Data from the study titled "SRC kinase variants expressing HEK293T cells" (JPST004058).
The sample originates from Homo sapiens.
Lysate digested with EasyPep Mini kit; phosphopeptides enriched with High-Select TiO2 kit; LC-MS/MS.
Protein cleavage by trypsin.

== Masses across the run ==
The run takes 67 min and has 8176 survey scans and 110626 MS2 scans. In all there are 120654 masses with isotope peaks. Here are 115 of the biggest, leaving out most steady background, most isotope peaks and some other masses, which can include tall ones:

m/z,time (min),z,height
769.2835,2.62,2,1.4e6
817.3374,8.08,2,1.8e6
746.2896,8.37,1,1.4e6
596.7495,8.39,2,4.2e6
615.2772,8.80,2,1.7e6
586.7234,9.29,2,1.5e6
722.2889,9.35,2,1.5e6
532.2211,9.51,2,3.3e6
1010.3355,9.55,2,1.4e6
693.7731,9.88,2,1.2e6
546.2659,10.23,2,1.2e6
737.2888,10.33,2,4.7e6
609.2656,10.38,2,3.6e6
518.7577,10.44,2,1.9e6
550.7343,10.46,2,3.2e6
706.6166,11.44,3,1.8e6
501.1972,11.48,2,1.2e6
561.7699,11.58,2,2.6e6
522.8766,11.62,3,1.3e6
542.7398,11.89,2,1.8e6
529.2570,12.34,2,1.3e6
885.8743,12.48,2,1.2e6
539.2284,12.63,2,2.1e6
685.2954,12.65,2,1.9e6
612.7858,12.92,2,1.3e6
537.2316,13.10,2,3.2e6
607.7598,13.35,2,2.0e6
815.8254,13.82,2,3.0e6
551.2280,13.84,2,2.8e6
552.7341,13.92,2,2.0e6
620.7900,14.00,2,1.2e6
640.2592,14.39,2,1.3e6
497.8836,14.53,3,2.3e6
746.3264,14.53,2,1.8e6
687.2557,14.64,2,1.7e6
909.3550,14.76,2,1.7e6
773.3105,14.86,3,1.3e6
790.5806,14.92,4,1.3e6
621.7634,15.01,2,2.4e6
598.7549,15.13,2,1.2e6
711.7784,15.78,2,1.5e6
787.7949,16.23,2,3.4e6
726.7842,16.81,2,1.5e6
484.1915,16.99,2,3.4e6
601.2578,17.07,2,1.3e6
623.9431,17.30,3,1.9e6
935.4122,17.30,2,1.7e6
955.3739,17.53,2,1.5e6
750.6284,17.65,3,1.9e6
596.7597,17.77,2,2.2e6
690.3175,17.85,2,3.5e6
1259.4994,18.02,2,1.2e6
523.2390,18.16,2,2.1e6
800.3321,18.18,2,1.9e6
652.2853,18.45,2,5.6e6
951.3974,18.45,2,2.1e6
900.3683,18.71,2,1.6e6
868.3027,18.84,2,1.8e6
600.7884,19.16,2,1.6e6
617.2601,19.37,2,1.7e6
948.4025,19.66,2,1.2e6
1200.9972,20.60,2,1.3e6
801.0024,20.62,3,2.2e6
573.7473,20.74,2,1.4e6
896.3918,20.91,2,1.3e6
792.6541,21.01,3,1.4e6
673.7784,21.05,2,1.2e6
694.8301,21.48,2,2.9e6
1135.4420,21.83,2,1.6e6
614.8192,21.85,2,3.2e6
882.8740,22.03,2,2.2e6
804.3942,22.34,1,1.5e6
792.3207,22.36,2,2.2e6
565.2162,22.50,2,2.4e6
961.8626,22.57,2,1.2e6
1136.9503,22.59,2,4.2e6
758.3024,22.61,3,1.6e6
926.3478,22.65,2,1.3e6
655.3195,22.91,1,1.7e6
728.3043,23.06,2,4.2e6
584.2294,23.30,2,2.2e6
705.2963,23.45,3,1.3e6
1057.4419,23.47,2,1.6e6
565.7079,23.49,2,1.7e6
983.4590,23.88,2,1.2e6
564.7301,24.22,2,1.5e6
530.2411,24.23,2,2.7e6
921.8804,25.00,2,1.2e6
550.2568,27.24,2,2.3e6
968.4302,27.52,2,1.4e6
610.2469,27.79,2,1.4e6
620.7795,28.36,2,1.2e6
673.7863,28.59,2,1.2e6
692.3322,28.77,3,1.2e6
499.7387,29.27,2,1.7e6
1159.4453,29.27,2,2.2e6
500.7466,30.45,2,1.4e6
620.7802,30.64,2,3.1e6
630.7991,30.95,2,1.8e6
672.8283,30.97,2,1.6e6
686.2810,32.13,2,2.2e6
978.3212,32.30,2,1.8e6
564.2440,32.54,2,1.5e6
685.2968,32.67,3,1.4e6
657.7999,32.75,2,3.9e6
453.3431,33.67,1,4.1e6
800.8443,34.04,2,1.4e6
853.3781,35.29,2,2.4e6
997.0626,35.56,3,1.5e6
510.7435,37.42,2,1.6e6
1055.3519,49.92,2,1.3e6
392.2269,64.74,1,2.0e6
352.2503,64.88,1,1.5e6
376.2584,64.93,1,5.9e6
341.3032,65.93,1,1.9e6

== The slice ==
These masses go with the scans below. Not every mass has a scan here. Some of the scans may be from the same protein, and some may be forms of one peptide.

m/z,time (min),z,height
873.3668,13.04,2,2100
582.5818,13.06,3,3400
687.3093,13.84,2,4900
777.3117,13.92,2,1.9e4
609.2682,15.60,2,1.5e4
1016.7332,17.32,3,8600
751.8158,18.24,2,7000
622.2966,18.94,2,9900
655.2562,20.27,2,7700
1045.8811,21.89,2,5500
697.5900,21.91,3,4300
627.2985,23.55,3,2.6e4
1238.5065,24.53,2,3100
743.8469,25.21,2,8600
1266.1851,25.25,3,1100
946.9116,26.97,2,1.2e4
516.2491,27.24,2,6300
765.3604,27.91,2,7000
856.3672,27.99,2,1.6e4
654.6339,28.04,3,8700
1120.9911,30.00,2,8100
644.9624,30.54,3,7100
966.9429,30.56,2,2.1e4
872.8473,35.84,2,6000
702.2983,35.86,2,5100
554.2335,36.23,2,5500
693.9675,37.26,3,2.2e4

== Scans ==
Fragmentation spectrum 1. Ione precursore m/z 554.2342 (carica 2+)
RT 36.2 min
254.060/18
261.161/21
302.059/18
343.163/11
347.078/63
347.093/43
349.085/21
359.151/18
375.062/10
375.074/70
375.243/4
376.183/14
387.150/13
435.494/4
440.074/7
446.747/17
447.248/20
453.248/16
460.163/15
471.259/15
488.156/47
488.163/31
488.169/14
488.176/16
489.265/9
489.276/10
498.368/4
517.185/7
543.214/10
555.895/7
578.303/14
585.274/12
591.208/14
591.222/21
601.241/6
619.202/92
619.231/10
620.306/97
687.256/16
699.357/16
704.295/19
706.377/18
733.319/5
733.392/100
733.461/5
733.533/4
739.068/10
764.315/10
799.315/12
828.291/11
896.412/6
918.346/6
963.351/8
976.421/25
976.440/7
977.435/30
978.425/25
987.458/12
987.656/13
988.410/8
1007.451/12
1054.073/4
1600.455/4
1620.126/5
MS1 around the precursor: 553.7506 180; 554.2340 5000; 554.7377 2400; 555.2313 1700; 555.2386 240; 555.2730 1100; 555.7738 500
Fragment ions: y3 +DNK 376.183 | y4 +L 489.265 | y5 +M 620.306 | y6 +L 733.392 | y7 +Y[Phospho] 976.421 | b2 +MY[Phospho] 375.074 | b3 +L 488.163 | b4 +M 619.202 | y4-H2O 471.259 | a3 460.163 | a4 591.208 | int. LDN 343.163 | int. Y[Phospho]LML 601.241
Proposed peptide: MY[Phospho]LMLDNK
Confidence in the match: very strong, 99%
Other contenders: -
Protein: Signal transducer and activator of transcription 1-alpha/beta (STAT1, P42224)

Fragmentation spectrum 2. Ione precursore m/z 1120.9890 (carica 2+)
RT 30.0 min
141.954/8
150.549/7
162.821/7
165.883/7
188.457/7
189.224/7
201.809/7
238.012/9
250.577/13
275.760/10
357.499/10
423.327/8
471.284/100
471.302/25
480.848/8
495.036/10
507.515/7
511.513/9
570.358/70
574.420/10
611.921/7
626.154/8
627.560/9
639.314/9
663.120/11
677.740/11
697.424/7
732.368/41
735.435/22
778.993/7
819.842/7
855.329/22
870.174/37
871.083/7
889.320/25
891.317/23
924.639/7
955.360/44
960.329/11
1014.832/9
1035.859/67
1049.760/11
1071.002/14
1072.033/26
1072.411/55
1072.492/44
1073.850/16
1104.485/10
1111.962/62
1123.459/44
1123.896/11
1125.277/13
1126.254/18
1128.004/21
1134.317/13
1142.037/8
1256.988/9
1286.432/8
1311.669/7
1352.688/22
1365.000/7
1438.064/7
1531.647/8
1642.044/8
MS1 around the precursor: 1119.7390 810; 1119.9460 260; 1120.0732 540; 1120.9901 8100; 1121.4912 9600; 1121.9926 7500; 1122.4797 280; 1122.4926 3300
Fragment ions: y4 471.284 | y5 +V 570.358 | y12 1352.688 | b6 889.320 | prec-H2O++ 1111.962
Proposed peptide: KY[Phospho]EDIC[Carbamidomethyl]PSTHNMDVPNIK
Confidence in the match: weak, 55%
Other contenders: -
Protein: Eukaryotic translation initiation factor 5A-1 (EIF5A, P63241) (or a close relative), if the peptide is right

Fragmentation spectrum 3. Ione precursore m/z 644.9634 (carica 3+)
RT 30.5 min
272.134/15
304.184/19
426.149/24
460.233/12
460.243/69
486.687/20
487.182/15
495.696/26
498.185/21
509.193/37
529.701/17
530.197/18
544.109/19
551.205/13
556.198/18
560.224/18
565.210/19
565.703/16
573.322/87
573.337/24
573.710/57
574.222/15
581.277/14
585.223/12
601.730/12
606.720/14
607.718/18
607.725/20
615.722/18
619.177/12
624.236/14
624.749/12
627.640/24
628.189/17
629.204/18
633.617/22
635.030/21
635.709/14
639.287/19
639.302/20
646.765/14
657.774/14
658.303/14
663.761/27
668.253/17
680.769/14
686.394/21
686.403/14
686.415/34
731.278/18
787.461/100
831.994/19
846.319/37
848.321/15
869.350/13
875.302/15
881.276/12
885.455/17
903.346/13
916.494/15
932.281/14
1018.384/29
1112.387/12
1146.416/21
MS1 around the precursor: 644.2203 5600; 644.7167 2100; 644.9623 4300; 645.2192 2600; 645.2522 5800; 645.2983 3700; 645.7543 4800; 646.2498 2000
Fragment ions: y4 460.243 | y5 +L 573.322 | y6 +L 686.403 | y7 +T 787.461 | y8 +E 916.494 | b5 731.278 | b6 +D 846.319 | b7 +G 903.346 | b8++ +N 509.193 | b9 +E 1146.416 | b9++ 573.710 | b10++ +T 624.236 | b11++ +L 680.769 | b9-NH3++ 565.210 | b10-NH3++ 615.722 | prec-NH3+++ 639.287
Proposed peptide: FRSPY[Phospho]DGNETLLSPEK
Confidence in the match: very strong, 98%
Other contenders: -
Protein: Queuine tRNA-ribosyltransferase catalytic subunit 1 (QTRT1, Q9BXR0)

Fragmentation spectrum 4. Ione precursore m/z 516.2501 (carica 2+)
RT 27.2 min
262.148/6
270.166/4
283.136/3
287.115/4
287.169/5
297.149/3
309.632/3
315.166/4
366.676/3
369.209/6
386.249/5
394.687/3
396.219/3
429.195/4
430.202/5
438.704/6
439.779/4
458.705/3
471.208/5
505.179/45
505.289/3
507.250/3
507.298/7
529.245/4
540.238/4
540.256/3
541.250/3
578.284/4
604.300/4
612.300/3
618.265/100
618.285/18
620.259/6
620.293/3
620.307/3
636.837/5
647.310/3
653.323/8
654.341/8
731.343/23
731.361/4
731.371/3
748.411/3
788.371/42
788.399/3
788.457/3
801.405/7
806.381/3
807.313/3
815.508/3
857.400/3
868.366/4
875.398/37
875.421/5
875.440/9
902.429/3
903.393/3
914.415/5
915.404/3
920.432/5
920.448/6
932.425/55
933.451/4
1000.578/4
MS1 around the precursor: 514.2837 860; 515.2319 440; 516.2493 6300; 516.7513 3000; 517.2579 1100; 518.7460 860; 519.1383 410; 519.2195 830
Fragment ions: y2 +SR 262.148 | y3 +Y[Phospho] 505.179 | y4 +L 618.265 | y4++ 309.632 | y5 +L 731.343 | y6 +G 788.371 | y6++ 394.687 | y7 +S 875.398 | y8 +G 932.425 | y7-H2O 857.400 | y7-H2O++ 429.195 | y8-H2O 914.415 | y8-NH3 915.404 | b4-H2O 283.136 | b5-H2O 396.219 | prec-H2O++ 507.250 | int. GSGL 315.166
Proposed peptide: VGSGLLY[Phospho]SR
Confidence in the match: very strong, 99%
Other contenders: -
Protein: Lysine-specific demethylase 5B (KDM5B, Q9UGL1)

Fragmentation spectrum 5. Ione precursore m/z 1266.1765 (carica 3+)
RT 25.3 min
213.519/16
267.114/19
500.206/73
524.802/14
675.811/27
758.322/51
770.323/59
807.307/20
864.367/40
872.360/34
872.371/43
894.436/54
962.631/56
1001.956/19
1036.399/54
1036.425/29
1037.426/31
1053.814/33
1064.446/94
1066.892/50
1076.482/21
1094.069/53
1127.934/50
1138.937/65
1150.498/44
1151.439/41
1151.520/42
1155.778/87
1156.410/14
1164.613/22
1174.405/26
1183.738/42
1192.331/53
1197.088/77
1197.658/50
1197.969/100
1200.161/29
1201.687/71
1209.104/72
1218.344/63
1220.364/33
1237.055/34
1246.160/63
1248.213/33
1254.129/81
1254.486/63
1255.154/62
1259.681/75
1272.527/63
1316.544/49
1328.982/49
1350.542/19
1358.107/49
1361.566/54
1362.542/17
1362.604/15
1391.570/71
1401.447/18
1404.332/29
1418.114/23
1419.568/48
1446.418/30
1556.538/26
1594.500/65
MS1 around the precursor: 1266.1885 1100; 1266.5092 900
Fragment ions: y8 1036.399 | b25++ 1316.544
Proposed peptide: MPVQPPSKDTEEMEAEGDSAAEMNGEEEESEEER
Confidence in the match: very weak, 35%
Other contenders: EEGEEAINSGQQEPQQEESC[Carbamidomethyl]QTAAEGDNWC[Carbamidomethyl]EQK picked at isotope +1 (very weak, 10%)

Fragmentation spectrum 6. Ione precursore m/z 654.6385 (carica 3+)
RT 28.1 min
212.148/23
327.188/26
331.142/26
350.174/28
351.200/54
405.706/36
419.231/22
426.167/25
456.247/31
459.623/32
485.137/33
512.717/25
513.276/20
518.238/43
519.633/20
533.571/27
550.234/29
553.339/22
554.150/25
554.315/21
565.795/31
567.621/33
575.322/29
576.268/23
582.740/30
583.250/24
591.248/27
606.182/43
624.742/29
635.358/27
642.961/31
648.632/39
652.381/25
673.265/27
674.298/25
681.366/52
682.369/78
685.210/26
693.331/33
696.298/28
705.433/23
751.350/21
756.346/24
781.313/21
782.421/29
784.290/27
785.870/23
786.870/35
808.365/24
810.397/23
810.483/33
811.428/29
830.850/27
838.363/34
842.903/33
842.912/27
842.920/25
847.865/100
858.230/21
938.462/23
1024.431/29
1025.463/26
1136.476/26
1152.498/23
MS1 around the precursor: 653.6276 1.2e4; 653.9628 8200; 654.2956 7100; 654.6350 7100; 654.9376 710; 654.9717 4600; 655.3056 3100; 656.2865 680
Fragment ions: y3 +GFK 351.200 | y8 1024.431 | y8++ 512.717 | y9 +Q 1152.498 | b6 681.366 | b7 +E 810.397 | b7++ 405.706 | b8 +Q 938.462 | b9++ +Y[Phospho] 591.248 | y11-H2O++ 696.298 | b9-NH3++ 582.740 | prec-H2O+++ 648.632
Proposed peptide: IRPGEQEQY[Phospho]ESTIGFK
Confidence in the match: moderate, 80%
Other contenders: IRPGEQEQYES[Phospho]TIGFK (very weak, 10%)
Protein: Protein 4.1 (EPB41, P11171)

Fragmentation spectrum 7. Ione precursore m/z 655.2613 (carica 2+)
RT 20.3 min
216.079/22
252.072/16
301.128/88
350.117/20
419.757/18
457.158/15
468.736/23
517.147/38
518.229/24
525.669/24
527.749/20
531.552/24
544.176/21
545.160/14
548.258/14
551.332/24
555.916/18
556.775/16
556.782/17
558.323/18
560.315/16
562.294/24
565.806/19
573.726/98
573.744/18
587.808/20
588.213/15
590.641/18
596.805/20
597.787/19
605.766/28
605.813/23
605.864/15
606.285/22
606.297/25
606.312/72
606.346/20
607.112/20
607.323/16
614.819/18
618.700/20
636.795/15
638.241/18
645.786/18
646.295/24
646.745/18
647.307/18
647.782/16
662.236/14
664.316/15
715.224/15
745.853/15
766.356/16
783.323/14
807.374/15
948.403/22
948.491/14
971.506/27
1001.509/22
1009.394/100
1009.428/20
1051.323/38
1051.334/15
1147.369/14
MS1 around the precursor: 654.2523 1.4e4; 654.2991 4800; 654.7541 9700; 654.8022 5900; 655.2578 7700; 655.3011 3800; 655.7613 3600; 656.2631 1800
Fragment ions: y6 766.356 | y7 +Y[Phospho] 1009.394 | y8++ +H 573.726 | b2 +YH 301.128 | b7++ 525.669 | b7-NH3++ 517.147 | prec-NH3++ 646.745
Proposed peptide: YHY[Phospho]TNC[Carbamidomethyl]MIK
Confidence in the match: strong, 95%
Other contenders: -
Protein: Intraflagellar transport protein 81 homolog (IFT81, Q8WYA0)

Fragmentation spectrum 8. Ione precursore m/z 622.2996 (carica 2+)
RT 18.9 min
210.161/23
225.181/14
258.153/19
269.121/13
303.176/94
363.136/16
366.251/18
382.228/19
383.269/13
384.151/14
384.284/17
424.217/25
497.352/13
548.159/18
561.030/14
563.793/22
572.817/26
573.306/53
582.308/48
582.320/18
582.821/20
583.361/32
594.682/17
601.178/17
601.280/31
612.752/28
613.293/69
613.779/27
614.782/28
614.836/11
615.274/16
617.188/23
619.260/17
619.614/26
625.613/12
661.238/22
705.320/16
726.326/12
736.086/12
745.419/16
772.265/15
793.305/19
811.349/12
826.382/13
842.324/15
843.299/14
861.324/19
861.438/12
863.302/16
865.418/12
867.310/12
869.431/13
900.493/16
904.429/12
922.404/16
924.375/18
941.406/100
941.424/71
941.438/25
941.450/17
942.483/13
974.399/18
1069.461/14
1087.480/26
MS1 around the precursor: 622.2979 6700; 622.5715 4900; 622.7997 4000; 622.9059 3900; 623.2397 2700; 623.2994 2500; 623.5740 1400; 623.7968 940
Fragment ions: y2 +QR 303.176 | y4 +Y[Phospho]D 661.238 | y6 +AE 861.324 | y7 +I 974.399 | y8 +L 1087.480 | b5 583.361 | b6 +Y[Phospho] 826.382 | b7 +D 941.406 | b8 +Q 1069.461 | y5-H2O 772.265 | y6-H2O 843.299 | b3-NH3 366.251 | b7-NH3 924.375 | prec-H3PO4++ 573.306 | prec-H2O++ 613.293 | prec-NH3++ 613.779
Proposed peptide: RLIAEY[Phospho]DQR
Confidence in the match: very strong, 99%
Other contenders: -
Protein: RNA polymerase II elongation factor ELL (ELL, P55199)

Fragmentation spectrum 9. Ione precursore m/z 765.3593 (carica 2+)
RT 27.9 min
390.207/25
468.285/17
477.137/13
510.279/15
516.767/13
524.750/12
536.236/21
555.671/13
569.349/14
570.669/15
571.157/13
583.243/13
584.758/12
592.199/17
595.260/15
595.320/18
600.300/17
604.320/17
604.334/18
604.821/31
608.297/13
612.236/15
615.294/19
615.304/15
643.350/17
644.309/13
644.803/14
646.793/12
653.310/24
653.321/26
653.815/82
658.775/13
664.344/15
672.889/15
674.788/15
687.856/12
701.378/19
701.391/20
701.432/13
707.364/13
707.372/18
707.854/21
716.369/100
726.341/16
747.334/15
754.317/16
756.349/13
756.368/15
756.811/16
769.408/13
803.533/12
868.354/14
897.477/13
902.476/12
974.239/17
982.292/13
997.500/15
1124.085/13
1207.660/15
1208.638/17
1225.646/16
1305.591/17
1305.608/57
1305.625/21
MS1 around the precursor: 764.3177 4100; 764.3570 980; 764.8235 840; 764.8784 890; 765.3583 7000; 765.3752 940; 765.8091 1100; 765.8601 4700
Fragment ions: y3 +QSR 390.207 | y11 1305.625 | y11++ 653.310 | y7-H3PO4 769.408 | y9-H3PO4 997.500 | y11-H3PO4 1207.660 | y11-H3PO4++ 604.320 | y11-H2O++ 644.309 | y11-NH3++ 644.803 | prec-H3PO4++ 716.369 | prec-H2O++ 756.349
Proposed peptide: SHPLDLS[Phospho]PNVQSR
Confidence in the match: strong, 85%
Other contenders: -
Protein: Arf-GAP with SH3 domain, ANK repeat and PH domain-containing protein 1 (ASAP1, Q9ULH1)

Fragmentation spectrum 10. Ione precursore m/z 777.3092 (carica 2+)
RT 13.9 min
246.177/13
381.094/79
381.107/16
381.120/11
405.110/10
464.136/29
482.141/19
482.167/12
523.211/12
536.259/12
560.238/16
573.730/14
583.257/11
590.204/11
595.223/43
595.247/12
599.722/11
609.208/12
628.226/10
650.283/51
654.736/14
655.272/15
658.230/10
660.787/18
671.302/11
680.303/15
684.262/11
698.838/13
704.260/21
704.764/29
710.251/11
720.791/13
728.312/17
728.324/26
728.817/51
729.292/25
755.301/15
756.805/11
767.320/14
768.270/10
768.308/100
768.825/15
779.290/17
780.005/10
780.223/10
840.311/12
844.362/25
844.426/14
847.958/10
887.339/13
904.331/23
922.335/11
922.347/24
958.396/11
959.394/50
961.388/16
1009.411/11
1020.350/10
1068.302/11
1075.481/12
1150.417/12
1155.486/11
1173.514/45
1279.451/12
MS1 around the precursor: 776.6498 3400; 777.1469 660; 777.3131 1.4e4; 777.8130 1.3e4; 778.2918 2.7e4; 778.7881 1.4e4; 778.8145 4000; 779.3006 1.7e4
Fragment ions: y2 +VK 246.177 | y11++ 684.262 | b4 482.167 | b5 +I 595.247 | prec-H3PO4++ 728.324 | prec-H2O++ 768.308
Proposed peptide: VSS[Phospho]QIDT[Phospho]QDSSVK
Confidence in the match: very weak, 30%
Other contenders: VSS[Phospho]QIDTQDSS[Phospho]VK (very weak, 25%); VSS[Phospho]QIDTQDS[Phospho]SVK (very weak, 20%)
Protein: Zinc finger protein 239 (ZNF239, Q16600), if the peptide is right

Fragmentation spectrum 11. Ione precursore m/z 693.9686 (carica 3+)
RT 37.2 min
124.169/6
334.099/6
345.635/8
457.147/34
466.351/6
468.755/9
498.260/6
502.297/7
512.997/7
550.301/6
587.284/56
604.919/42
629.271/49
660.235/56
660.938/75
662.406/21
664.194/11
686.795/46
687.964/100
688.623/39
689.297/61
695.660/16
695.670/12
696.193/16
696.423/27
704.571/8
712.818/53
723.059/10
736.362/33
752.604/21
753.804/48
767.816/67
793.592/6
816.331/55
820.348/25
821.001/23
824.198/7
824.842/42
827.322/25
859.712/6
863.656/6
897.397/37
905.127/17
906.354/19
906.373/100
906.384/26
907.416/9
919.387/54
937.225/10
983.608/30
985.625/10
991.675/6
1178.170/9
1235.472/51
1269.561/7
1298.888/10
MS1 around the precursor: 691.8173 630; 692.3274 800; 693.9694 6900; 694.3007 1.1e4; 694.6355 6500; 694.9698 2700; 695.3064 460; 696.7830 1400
Fragment ions: none made
Proposed peptide: unassigned

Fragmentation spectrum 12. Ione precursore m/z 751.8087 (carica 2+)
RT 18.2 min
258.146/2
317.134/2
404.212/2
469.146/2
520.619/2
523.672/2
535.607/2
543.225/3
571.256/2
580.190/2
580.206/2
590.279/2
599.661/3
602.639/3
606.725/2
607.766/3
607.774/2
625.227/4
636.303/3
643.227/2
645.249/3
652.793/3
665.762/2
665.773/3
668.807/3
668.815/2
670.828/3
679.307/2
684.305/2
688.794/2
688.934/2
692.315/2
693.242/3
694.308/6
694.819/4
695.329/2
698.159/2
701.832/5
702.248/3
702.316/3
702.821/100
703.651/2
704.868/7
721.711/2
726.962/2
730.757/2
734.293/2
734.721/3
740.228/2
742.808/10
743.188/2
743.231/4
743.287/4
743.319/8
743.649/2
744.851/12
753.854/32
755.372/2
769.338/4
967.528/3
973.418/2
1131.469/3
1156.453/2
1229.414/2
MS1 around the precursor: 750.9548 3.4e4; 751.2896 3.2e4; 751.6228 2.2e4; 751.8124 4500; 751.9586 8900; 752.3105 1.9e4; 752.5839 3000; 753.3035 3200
Fragment ions: y3 +EQK 404.212 | y5 +TM 636.303 | y2-NH3 258.146 | y6-NH3 734.293 | b6-H3PO4 769.338 | prec-H3PO4++ 702.821 | prec-H2O++ 742.808 | prec-NH3++ 743.287
Proposed peptide: S[Phospho]RWNQDTMEQK
Confidence in the match: weak, 60%
Other contenders: -
Protein: Splicing factor 1 (SF1, Q15637), if the peptide is right

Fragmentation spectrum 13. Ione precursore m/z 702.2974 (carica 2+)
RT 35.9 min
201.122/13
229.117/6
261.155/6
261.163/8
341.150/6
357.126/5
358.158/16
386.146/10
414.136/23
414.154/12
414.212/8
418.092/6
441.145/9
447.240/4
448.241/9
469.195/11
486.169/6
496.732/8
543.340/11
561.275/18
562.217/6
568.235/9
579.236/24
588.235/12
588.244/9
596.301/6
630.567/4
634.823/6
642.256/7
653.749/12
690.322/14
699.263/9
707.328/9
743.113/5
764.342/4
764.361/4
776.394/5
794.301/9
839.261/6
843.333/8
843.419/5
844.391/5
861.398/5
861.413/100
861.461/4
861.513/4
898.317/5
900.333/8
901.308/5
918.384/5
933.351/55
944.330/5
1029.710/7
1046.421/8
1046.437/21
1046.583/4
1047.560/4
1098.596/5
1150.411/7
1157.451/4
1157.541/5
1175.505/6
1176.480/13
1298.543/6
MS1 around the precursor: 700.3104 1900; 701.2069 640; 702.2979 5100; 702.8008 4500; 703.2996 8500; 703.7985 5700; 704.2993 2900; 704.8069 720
Fragment ions: y2 +NK 261.155 | y3 +W 447.240 | y4 +N 561.275 | y5 +E 690.322 | y6 +Y[Phospho] 933.351 | y7 +L 1046.437 | y8++ +E 588.244 | b2 +DL 229.117 | b3 +E 358.158 | b6 +LY[Phospho]E 843.333 | y8-H2O 1157.451 | y8-H2O++ 579.236 | a2 201.122
Proposed peptide: DLELY[Phospho]ENWNK
Confidence in the match: very strong, 99%
Other contenders: -
Protein: Fidgetin-like protein 1 (FIGNL1, Q6PIW4)

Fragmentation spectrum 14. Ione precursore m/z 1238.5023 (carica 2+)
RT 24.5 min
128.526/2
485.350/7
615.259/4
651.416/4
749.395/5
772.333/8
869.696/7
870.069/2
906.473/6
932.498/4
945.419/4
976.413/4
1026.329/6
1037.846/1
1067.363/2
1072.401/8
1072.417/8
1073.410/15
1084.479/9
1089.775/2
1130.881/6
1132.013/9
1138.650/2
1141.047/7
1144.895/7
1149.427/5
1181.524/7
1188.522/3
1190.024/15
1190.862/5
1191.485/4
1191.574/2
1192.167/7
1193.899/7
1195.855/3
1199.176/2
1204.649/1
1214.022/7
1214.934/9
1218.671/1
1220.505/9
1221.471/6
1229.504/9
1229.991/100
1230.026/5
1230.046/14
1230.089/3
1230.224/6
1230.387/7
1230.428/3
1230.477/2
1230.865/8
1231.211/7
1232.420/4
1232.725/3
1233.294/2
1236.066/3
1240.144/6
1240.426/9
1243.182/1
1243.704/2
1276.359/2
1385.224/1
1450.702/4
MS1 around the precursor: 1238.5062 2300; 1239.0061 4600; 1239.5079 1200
Fragment ions: y4 485.350 | y6 +PS[Phospho] 749.395 | y12 1450.702 | b5 615.259 | b8 +ES[Phospho]D 1026.329 | y6-H3PO4 651.416 | prec-H2O++ 1229.504 | prec-NH3++ 1229.991
Proposed peptide: QEEIDES[Phospho]DDDLDDKPS[Phospho]PIKK
Confidence in the match: weak, 60%
Other contenders: -
Protein: Arf-GAP with SH3 domain, ANK repeat and PH domain-containing protein 1 (ASAP1, Q9ULH1), if the peptide is right

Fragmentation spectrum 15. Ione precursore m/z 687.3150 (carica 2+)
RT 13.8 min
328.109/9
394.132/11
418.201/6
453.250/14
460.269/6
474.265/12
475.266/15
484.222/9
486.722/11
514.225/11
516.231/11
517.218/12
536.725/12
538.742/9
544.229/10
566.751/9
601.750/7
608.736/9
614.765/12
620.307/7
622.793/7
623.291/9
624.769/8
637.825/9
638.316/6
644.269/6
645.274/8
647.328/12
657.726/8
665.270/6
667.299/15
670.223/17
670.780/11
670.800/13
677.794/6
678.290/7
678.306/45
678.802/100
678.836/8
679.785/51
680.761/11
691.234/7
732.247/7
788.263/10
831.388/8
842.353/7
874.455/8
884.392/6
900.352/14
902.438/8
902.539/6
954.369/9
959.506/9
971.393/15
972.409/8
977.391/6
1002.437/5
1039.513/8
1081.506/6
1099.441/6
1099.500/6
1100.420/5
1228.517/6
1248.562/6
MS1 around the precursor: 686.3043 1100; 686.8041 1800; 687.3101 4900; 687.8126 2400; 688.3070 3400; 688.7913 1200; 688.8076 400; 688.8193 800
Fragment ions: y4 474.265 | y9++ 622.793 | b4 544.229 | b5++ +Y[Phospho] 394.132 | b6 +L 900.352 | b7 +A 971.393 | b8 +Q 1099.441 | b7-NH3 954.369 | prec-H3PO4++ 638.316 | prec-H2O++ 678.306 | prec-NH3++ 678.802 | y9++ 13C 623.291
Proposed peptide: EREEY[Phospho]LAQQK
Confidence in the match: strong, 90%
Other contenders: -
Protein: Intraflagellar transport protein 81 homolog (IFT81, Q8WYA0)

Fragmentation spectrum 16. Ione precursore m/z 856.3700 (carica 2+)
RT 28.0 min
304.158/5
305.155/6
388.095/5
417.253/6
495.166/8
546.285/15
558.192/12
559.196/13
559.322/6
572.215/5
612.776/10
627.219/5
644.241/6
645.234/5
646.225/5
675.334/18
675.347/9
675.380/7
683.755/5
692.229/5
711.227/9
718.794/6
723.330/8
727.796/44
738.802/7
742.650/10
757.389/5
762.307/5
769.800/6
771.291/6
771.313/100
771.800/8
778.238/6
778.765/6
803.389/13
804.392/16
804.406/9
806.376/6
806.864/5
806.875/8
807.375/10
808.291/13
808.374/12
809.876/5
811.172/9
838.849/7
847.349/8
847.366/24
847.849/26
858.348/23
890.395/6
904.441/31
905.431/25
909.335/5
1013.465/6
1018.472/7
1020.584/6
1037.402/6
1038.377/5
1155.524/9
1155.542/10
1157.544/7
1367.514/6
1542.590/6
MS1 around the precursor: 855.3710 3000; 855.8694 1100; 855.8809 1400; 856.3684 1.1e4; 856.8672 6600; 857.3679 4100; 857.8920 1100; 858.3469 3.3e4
Fragment ions: y2 +ER 304.158 | y3 +L 417.253 | y4 +E 546.285 | y5 +E 675.334 | y6 +Q 803.389 | y7 +T 904.441 | y11++ 727.796 | y12++ +S 771.313 | b5 558.192 | b6 +S 645.234 | b7 +Y 808.291 | b8 +T 909.335 | b9 +Q 1037.402 | y11-H2O++ 718.794 | y12-H2O++ 762.307 | b6-H2O 627.219 | prec-H3PO4++ 807.375 | prec-H2O++ 847.366 | prec-NH3++ 847.849
Proposed peptide: GISGY[Phospho]SYTQEELER
Confidence in the match: very strong, 99%
Other contenders: -
Protein: Intraflagellar transport protein 81 homolog (IFT81, Q8WYA0)

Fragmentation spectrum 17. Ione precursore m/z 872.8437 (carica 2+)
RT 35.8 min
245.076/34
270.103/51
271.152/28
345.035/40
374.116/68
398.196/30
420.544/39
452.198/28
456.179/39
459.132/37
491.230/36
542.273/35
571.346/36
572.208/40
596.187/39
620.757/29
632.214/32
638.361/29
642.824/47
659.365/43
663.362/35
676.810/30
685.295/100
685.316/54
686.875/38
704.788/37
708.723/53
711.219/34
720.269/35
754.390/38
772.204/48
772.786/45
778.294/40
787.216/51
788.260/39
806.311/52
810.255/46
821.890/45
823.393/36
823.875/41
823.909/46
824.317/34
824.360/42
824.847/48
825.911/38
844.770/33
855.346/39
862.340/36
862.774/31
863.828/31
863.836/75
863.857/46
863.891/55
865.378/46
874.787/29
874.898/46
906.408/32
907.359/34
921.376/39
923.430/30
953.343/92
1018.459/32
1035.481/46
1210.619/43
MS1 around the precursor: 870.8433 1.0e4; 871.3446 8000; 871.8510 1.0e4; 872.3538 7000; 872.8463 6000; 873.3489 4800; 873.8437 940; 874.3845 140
Fragment ions: y6 921.376 | b4 596.187 | b5 +D 711.219 | b7 +IE 953.343 | y6-H2O++ 452.198 | prec-H2O++ 863.836
Proposed peptide: HQSY[Phospho]DIENLY[Phospho]FR
Confidence in the match: strong, 90%
Other contenders: -
Protein: Zinc finger protein 616 (ZNF616, Q08AN1)

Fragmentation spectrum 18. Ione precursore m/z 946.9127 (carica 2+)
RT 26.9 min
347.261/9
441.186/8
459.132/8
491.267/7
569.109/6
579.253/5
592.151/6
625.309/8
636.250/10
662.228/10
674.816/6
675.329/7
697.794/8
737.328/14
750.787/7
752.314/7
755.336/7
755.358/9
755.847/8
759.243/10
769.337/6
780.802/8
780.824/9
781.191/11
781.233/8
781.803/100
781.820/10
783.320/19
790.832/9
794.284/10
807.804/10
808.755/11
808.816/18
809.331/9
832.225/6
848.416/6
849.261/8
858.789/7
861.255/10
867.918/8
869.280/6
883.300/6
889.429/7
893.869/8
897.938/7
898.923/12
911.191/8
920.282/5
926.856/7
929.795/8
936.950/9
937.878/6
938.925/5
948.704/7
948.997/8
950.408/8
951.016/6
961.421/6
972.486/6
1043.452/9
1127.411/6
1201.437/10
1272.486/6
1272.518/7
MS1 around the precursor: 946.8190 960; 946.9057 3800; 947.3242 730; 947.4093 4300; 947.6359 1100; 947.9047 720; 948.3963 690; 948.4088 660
Fragment ions: y5 491.267 | y7 +DM 737.328 | b10++ 636.250 | y13-NH3++ 781.803 | prec-H2O++ 937.878
Proposed peptide: LAEQAERY[Phospho]DDMAAAMK
Confidence in the match: weak, 60%
Other contenders: -
Protein: 14-3-3 protein beta/alpha (YWHAB, P31946) (or a close relative), if the peptide is right

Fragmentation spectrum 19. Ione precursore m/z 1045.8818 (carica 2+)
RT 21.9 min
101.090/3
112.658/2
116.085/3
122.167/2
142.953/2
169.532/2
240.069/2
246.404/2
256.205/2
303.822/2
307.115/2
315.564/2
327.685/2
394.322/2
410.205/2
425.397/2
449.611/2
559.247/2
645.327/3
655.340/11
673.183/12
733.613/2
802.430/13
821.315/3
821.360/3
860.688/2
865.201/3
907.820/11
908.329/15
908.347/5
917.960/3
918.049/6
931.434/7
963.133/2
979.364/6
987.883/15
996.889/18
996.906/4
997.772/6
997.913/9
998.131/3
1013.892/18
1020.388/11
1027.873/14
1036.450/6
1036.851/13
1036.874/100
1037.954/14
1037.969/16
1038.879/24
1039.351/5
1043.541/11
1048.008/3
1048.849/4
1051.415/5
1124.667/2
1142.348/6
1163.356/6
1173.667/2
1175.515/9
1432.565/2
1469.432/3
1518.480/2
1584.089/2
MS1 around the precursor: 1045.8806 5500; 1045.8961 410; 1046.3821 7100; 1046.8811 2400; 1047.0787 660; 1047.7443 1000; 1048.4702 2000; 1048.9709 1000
Fragment ions: y5 655.340 | y7 +M[Oxidation]E 931.434 | y15++ 907.820 | b6 673.183 | b10-H2O 1142.348 | prec-H3PO4++ 996.889 | prec-H2O++ 1036.874 | y15++ 13C 908.329
Proposed peptide: EFGDGS[Phospho]DENEM[Oxidation]EEHELK
Confidence in the match: strong, 90%
Other contenders: -
Protein: DnaJ homolog subfamily C member 21 (DNAJC21, Q5F1R6)

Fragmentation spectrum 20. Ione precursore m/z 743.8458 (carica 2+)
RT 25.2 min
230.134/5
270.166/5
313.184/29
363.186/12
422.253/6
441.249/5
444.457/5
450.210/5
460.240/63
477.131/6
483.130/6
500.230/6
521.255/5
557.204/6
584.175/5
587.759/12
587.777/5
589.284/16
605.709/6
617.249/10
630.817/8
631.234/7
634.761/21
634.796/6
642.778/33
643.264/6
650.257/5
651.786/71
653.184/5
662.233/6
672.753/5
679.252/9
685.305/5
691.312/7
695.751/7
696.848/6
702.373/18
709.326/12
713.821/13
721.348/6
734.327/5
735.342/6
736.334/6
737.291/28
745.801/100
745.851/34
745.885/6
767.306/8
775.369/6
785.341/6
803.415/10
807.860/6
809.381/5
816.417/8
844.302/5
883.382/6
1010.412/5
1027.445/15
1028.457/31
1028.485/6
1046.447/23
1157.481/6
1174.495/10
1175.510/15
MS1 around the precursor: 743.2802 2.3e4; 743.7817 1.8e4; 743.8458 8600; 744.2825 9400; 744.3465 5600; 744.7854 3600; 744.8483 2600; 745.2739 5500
Fragment ions: y3 +SEK 363.186 | y4 +P 460.240 | y5 +E 589.284 | y6 +L 702.373 | y7 +T 803.415 | y8 +Y[Phospho] 1046.447 | y9 +Q 1174.495 | y9++ 587.759 | y10++ +Q 651.786 | b3 +ALQ 313.184 | b4 +Q 441.249 | b8 1027.445 | y9-NH3 1157.481 | y10-H2O++ 642.778 | y10-NH3++ 643.264 | b6-H2O 767.306 | b8-NH3 1010.412 | prec-NH3++ 735.342
Proposed peptide: ALQQY[Phospho]TLEPSEK
Confidence in the match: very strong, 98%
Other contenders: -
Protein: Coatomer subunit gamma-1 (COPG1, Q9Y678)

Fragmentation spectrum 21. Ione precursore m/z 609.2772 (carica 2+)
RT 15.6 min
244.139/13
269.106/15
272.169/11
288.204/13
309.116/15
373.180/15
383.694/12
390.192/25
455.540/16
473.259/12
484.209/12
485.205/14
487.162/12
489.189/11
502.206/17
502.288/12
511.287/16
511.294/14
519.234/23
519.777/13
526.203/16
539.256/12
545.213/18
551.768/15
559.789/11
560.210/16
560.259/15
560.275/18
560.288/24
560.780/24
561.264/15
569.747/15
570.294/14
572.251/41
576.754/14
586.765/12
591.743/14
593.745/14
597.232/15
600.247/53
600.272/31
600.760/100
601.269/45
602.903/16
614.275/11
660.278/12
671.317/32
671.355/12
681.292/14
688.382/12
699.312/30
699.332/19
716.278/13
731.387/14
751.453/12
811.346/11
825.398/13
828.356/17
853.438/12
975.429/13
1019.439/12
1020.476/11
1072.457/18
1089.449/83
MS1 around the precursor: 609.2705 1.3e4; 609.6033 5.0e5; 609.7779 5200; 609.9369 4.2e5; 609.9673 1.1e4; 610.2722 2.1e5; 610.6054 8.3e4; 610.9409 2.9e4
Fragment ions: y3 +NEK 390.192 | y4 +E 519.234 | y6 +IV 731.387 | y8 +DY[Phospho] 1089.449 | b3 +KDY[Phospho] 487.162 | b4 +I 600.247 | b5 +V 699.312 | b6 +E 828.356 | y4-NH3 502.206 | b5-H2O 681.292 | a4 572.251 | a5 671.317 | prec-H3PO4++ 560.288 | prec-H2O++ 600.272 | prec-NH3++ 600.760
Proposed peptide: KDY[Phospho]IVENEK
Confidence in the match: very strong, 99%
Other contenders: -
Protein: Lysine-specific demethylase 5B (KDM5B, Q9UGL1)

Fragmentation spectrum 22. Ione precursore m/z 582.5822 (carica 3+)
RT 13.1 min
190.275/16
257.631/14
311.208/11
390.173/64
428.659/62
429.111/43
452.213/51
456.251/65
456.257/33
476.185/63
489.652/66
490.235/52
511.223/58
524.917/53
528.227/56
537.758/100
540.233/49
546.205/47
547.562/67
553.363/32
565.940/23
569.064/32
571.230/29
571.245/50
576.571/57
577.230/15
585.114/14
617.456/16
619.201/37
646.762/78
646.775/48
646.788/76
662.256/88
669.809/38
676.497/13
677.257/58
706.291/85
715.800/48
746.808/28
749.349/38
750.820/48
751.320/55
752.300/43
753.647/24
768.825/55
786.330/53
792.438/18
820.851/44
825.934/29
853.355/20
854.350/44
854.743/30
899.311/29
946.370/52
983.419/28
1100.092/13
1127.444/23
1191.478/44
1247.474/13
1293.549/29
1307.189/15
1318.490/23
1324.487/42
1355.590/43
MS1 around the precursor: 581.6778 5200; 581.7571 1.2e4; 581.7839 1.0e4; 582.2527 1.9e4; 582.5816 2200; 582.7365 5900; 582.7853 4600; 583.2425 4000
Fragment ions: y5 752.300 | y6 +T 853.355 | y9 +HSN 1191.478 | y10++ +T 646.775 | y12++ +AH 750.820 | y13++ +A 786.330 | b8++ 390.173 | y11-H2O++ 706.291 | y14-H2O++ 820.851 | prec-H2O+++ 576.571 | y12++ 13C 751.320
Proposed peptide: SSAAHTHSNTY[Phospho]NFTK
Confidence in the match: very strong, 99%
Other contenders: -
Protein: Adenomatous polyposis coli protein (APC, P25054)

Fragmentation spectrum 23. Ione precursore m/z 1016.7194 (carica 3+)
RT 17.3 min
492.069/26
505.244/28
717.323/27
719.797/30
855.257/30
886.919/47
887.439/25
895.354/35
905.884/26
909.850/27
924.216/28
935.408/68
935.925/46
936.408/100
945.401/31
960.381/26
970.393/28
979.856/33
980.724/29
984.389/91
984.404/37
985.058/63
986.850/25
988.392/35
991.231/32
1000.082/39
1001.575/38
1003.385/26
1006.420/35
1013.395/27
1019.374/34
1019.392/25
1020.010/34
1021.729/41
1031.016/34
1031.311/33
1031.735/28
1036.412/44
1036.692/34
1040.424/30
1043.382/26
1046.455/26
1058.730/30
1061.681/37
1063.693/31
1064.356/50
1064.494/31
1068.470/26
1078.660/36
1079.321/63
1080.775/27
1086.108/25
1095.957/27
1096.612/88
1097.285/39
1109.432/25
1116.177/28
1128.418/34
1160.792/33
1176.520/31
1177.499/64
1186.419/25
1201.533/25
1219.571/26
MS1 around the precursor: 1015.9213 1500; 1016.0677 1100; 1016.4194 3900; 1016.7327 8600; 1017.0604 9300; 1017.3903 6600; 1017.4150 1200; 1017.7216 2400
Fragment ions: none made
Proposed peptide: none found

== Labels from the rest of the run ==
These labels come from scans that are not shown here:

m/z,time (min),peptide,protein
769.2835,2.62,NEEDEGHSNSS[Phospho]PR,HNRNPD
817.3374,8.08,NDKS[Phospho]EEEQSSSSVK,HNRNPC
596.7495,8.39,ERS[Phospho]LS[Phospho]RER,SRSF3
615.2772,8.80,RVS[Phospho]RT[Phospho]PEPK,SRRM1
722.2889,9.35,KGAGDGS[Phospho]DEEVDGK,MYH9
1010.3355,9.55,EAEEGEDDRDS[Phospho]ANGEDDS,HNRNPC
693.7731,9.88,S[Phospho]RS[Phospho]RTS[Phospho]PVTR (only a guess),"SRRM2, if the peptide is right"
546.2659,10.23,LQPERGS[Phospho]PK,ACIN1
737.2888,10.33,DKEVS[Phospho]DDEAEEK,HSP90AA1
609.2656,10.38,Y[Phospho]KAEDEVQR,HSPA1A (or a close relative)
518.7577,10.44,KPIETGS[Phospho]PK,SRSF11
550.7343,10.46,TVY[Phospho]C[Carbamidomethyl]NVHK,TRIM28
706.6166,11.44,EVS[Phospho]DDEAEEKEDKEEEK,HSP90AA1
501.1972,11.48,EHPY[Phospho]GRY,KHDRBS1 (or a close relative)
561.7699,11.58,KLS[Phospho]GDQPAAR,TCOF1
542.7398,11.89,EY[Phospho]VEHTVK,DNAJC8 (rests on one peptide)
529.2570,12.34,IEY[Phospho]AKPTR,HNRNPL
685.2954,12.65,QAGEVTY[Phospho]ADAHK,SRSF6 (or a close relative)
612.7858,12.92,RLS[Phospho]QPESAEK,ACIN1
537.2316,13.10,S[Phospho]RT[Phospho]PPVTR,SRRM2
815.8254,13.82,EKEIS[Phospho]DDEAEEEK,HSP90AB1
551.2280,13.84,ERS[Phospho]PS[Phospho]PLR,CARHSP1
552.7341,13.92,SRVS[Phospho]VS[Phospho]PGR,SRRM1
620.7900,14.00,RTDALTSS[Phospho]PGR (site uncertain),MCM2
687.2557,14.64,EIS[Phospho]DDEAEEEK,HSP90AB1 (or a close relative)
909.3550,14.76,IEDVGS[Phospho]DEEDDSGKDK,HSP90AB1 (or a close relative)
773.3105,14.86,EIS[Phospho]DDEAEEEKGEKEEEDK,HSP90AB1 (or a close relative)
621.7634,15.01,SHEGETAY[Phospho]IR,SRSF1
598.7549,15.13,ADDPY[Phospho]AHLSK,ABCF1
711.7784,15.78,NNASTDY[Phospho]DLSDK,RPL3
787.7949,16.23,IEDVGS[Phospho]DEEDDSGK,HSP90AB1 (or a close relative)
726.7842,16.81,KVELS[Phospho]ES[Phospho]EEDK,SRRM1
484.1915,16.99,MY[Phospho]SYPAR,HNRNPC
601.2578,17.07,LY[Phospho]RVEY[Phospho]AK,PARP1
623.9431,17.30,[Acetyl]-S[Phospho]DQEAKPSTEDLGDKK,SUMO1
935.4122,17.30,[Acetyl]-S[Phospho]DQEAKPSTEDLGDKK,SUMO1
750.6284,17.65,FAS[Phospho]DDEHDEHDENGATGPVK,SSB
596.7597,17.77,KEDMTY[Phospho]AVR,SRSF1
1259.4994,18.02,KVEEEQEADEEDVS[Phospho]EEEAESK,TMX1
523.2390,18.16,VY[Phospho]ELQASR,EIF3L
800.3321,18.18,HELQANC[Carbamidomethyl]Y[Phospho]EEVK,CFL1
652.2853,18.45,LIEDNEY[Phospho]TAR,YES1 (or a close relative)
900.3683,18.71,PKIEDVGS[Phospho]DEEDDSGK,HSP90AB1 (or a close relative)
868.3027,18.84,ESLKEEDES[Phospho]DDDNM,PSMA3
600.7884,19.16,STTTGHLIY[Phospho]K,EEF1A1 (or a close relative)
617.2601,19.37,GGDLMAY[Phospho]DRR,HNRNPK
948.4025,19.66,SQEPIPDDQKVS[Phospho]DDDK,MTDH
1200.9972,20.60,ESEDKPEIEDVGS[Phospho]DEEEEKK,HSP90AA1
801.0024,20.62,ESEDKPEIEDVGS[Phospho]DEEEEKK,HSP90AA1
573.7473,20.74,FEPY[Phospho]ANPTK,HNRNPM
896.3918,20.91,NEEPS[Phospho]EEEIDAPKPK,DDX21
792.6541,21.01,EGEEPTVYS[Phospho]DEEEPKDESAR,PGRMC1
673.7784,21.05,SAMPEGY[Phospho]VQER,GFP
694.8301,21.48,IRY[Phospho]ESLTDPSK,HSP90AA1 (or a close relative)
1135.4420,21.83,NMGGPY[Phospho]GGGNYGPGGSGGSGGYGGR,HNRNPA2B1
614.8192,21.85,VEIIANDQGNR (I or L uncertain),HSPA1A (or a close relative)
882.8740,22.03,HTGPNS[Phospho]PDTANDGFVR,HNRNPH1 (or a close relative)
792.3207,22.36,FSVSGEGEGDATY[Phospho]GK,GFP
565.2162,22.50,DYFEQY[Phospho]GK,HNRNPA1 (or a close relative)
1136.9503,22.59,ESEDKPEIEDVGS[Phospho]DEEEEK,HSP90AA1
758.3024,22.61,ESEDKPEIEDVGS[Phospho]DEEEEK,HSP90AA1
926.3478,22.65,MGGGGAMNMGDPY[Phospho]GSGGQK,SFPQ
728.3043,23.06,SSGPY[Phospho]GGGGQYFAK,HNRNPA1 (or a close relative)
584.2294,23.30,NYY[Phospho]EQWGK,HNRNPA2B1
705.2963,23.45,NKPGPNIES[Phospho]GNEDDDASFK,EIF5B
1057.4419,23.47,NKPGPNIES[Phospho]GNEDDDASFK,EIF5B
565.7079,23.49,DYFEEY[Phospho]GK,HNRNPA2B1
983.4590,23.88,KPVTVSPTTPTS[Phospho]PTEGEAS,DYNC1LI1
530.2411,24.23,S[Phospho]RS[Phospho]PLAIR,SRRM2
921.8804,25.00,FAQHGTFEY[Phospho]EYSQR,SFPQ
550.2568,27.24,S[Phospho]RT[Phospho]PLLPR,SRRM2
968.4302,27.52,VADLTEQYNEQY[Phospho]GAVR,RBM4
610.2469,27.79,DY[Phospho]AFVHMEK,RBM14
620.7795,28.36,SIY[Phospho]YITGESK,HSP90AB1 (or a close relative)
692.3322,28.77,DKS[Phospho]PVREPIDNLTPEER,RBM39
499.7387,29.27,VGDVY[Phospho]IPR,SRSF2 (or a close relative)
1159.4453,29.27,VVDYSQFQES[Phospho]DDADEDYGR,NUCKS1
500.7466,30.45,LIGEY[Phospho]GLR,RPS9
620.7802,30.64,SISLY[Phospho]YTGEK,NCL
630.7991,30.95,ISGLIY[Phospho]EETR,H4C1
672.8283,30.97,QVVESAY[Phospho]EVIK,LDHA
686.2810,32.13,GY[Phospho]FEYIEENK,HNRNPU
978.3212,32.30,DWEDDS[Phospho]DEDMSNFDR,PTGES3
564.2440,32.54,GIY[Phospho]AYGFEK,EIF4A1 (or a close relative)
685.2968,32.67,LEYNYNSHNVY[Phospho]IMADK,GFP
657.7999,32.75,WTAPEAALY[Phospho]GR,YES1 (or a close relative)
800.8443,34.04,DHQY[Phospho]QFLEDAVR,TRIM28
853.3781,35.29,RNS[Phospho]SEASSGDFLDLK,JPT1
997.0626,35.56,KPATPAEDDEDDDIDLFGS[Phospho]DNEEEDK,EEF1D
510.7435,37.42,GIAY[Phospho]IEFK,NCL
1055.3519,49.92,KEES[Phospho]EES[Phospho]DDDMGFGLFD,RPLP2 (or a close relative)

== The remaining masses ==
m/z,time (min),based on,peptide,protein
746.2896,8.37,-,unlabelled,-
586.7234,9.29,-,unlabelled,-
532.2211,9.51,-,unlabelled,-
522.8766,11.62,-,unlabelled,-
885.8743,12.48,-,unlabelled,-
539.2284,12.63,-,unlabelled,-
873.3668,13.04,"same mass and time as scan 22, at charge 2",SSAAHTHSNTY[Phospho]NFTK,APC
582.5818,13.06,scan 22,SSAAHTHSNTY[Phospho]NFTK,APC
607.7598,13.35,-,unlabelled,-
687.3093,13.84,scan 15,EREEY[Phospho]LAQQK,IFT81
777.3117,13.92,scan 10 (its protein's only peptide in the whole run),VSS[Phospho]QIDT[Phospho]QDSSVK (only a guess),"ZNF239, if the peptide is right (rests on one peptide)"
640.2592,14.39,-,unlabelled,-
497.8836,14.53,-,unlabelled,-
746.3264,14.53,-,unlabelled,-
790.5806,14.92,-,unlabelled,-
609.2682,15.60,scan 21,KDY[Phospho]IVENEK,KDM5B
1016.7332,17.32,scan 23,unlabelled,-
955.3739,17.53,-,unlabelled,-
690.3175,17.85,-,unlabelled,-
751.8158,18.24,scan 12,S[Phospho]RWNQDTMEQK (uncertain),"SF1, if the peptide is right"
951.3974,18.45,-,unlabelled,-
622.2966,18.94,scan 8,RLIAEY[Phospho]DQR,ELL
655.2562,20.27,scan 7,YHY[Phospho]TNC[Carbamidomethyl]MIK,IFT81
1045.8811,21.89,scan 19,EFGDGS[Phospho]DENEM[Oxidation]EEHELK,DNAJC21
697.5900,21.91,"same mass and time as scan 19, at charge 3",EFGDGS[Phospho]DENEM[Oxidation]EEHELK,DNAJC21
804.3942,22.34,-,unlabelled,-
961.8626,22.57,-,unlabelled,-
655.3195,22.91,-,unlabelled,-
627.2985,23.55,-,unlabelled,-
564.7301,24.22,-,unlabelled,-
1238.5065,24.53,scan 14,QEEIDES[Phospho]DDDLDDKPS[Phospho]PIKK (uncertain),"ASAP1, if the peptide is right"
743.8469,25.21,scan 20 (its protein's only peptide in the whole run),ALQQY[Phospho]TLEPSEK,COPG1 (rests on one peptide)
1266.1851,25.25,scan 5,MPVQPPSKDTEEMEAEGDSAAEMNGEEEESEEER (only a guess),-
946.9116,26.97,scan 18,LAEQAERY[Phospho]DDMAAAMK (uncertain),"YWHAB (or a close relative), if the peptide is right"
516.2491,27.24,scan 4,VGSGLLY[Phospho]SR,KDM5B
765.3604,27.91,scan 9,SHPLDLS[Phospho]PNVQSR,ASAP1
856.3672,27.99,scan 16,GISGY[Phospho]SYTQEELER,IFT81
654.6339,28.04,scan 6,IRPGEQEQY[Phospho]ESTIGFK (site uncertain),EPB41
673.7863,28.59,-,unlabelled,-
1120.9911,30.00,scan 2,KY[Phospho]EDIC[Carbamidomethyl]PSTHNMDVPNIK (uncertain),"EIF5A (or a close relative), if the peptide is right"
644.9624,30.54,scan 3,FRSPY[Phospho]DGNETLLSPEK,QTRT1
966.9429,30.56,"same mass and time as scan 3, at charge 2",FRSPY[Phospho]DGNETLLSPEK,QTRT1
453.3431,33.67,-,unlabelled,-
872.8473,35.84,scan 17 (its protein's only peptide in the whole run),HQSY[Phospho]DIENLY[Phospho]FR,ZNF616 (rests on one peptide)
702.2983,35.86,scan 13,DLELY[Phospho]ENWNK,FIGNL1
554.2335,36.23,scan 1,MY[Phospho]LMLDNK,STAT1
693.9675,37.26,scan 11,unlabelled,-
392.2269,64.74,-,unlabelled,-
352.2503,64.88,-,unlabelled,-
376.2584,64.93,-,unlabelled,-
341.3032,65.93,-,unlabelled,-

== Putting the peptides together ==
- Scans 4 and 21: 2 peptides of Lysine-specific demethylase 5B (KDM5B, Q9UGL1). These scans cover residues 285-293 and 1282-1290 of its 1544 residues.
- Scans 7, 15 and 16: 3 peptides of Intraflagellar transport protein 81 homolog (IFT81, Q8WYA0). These scans cover residues 217-226, 454-467 and 564-572 of its 676 residues.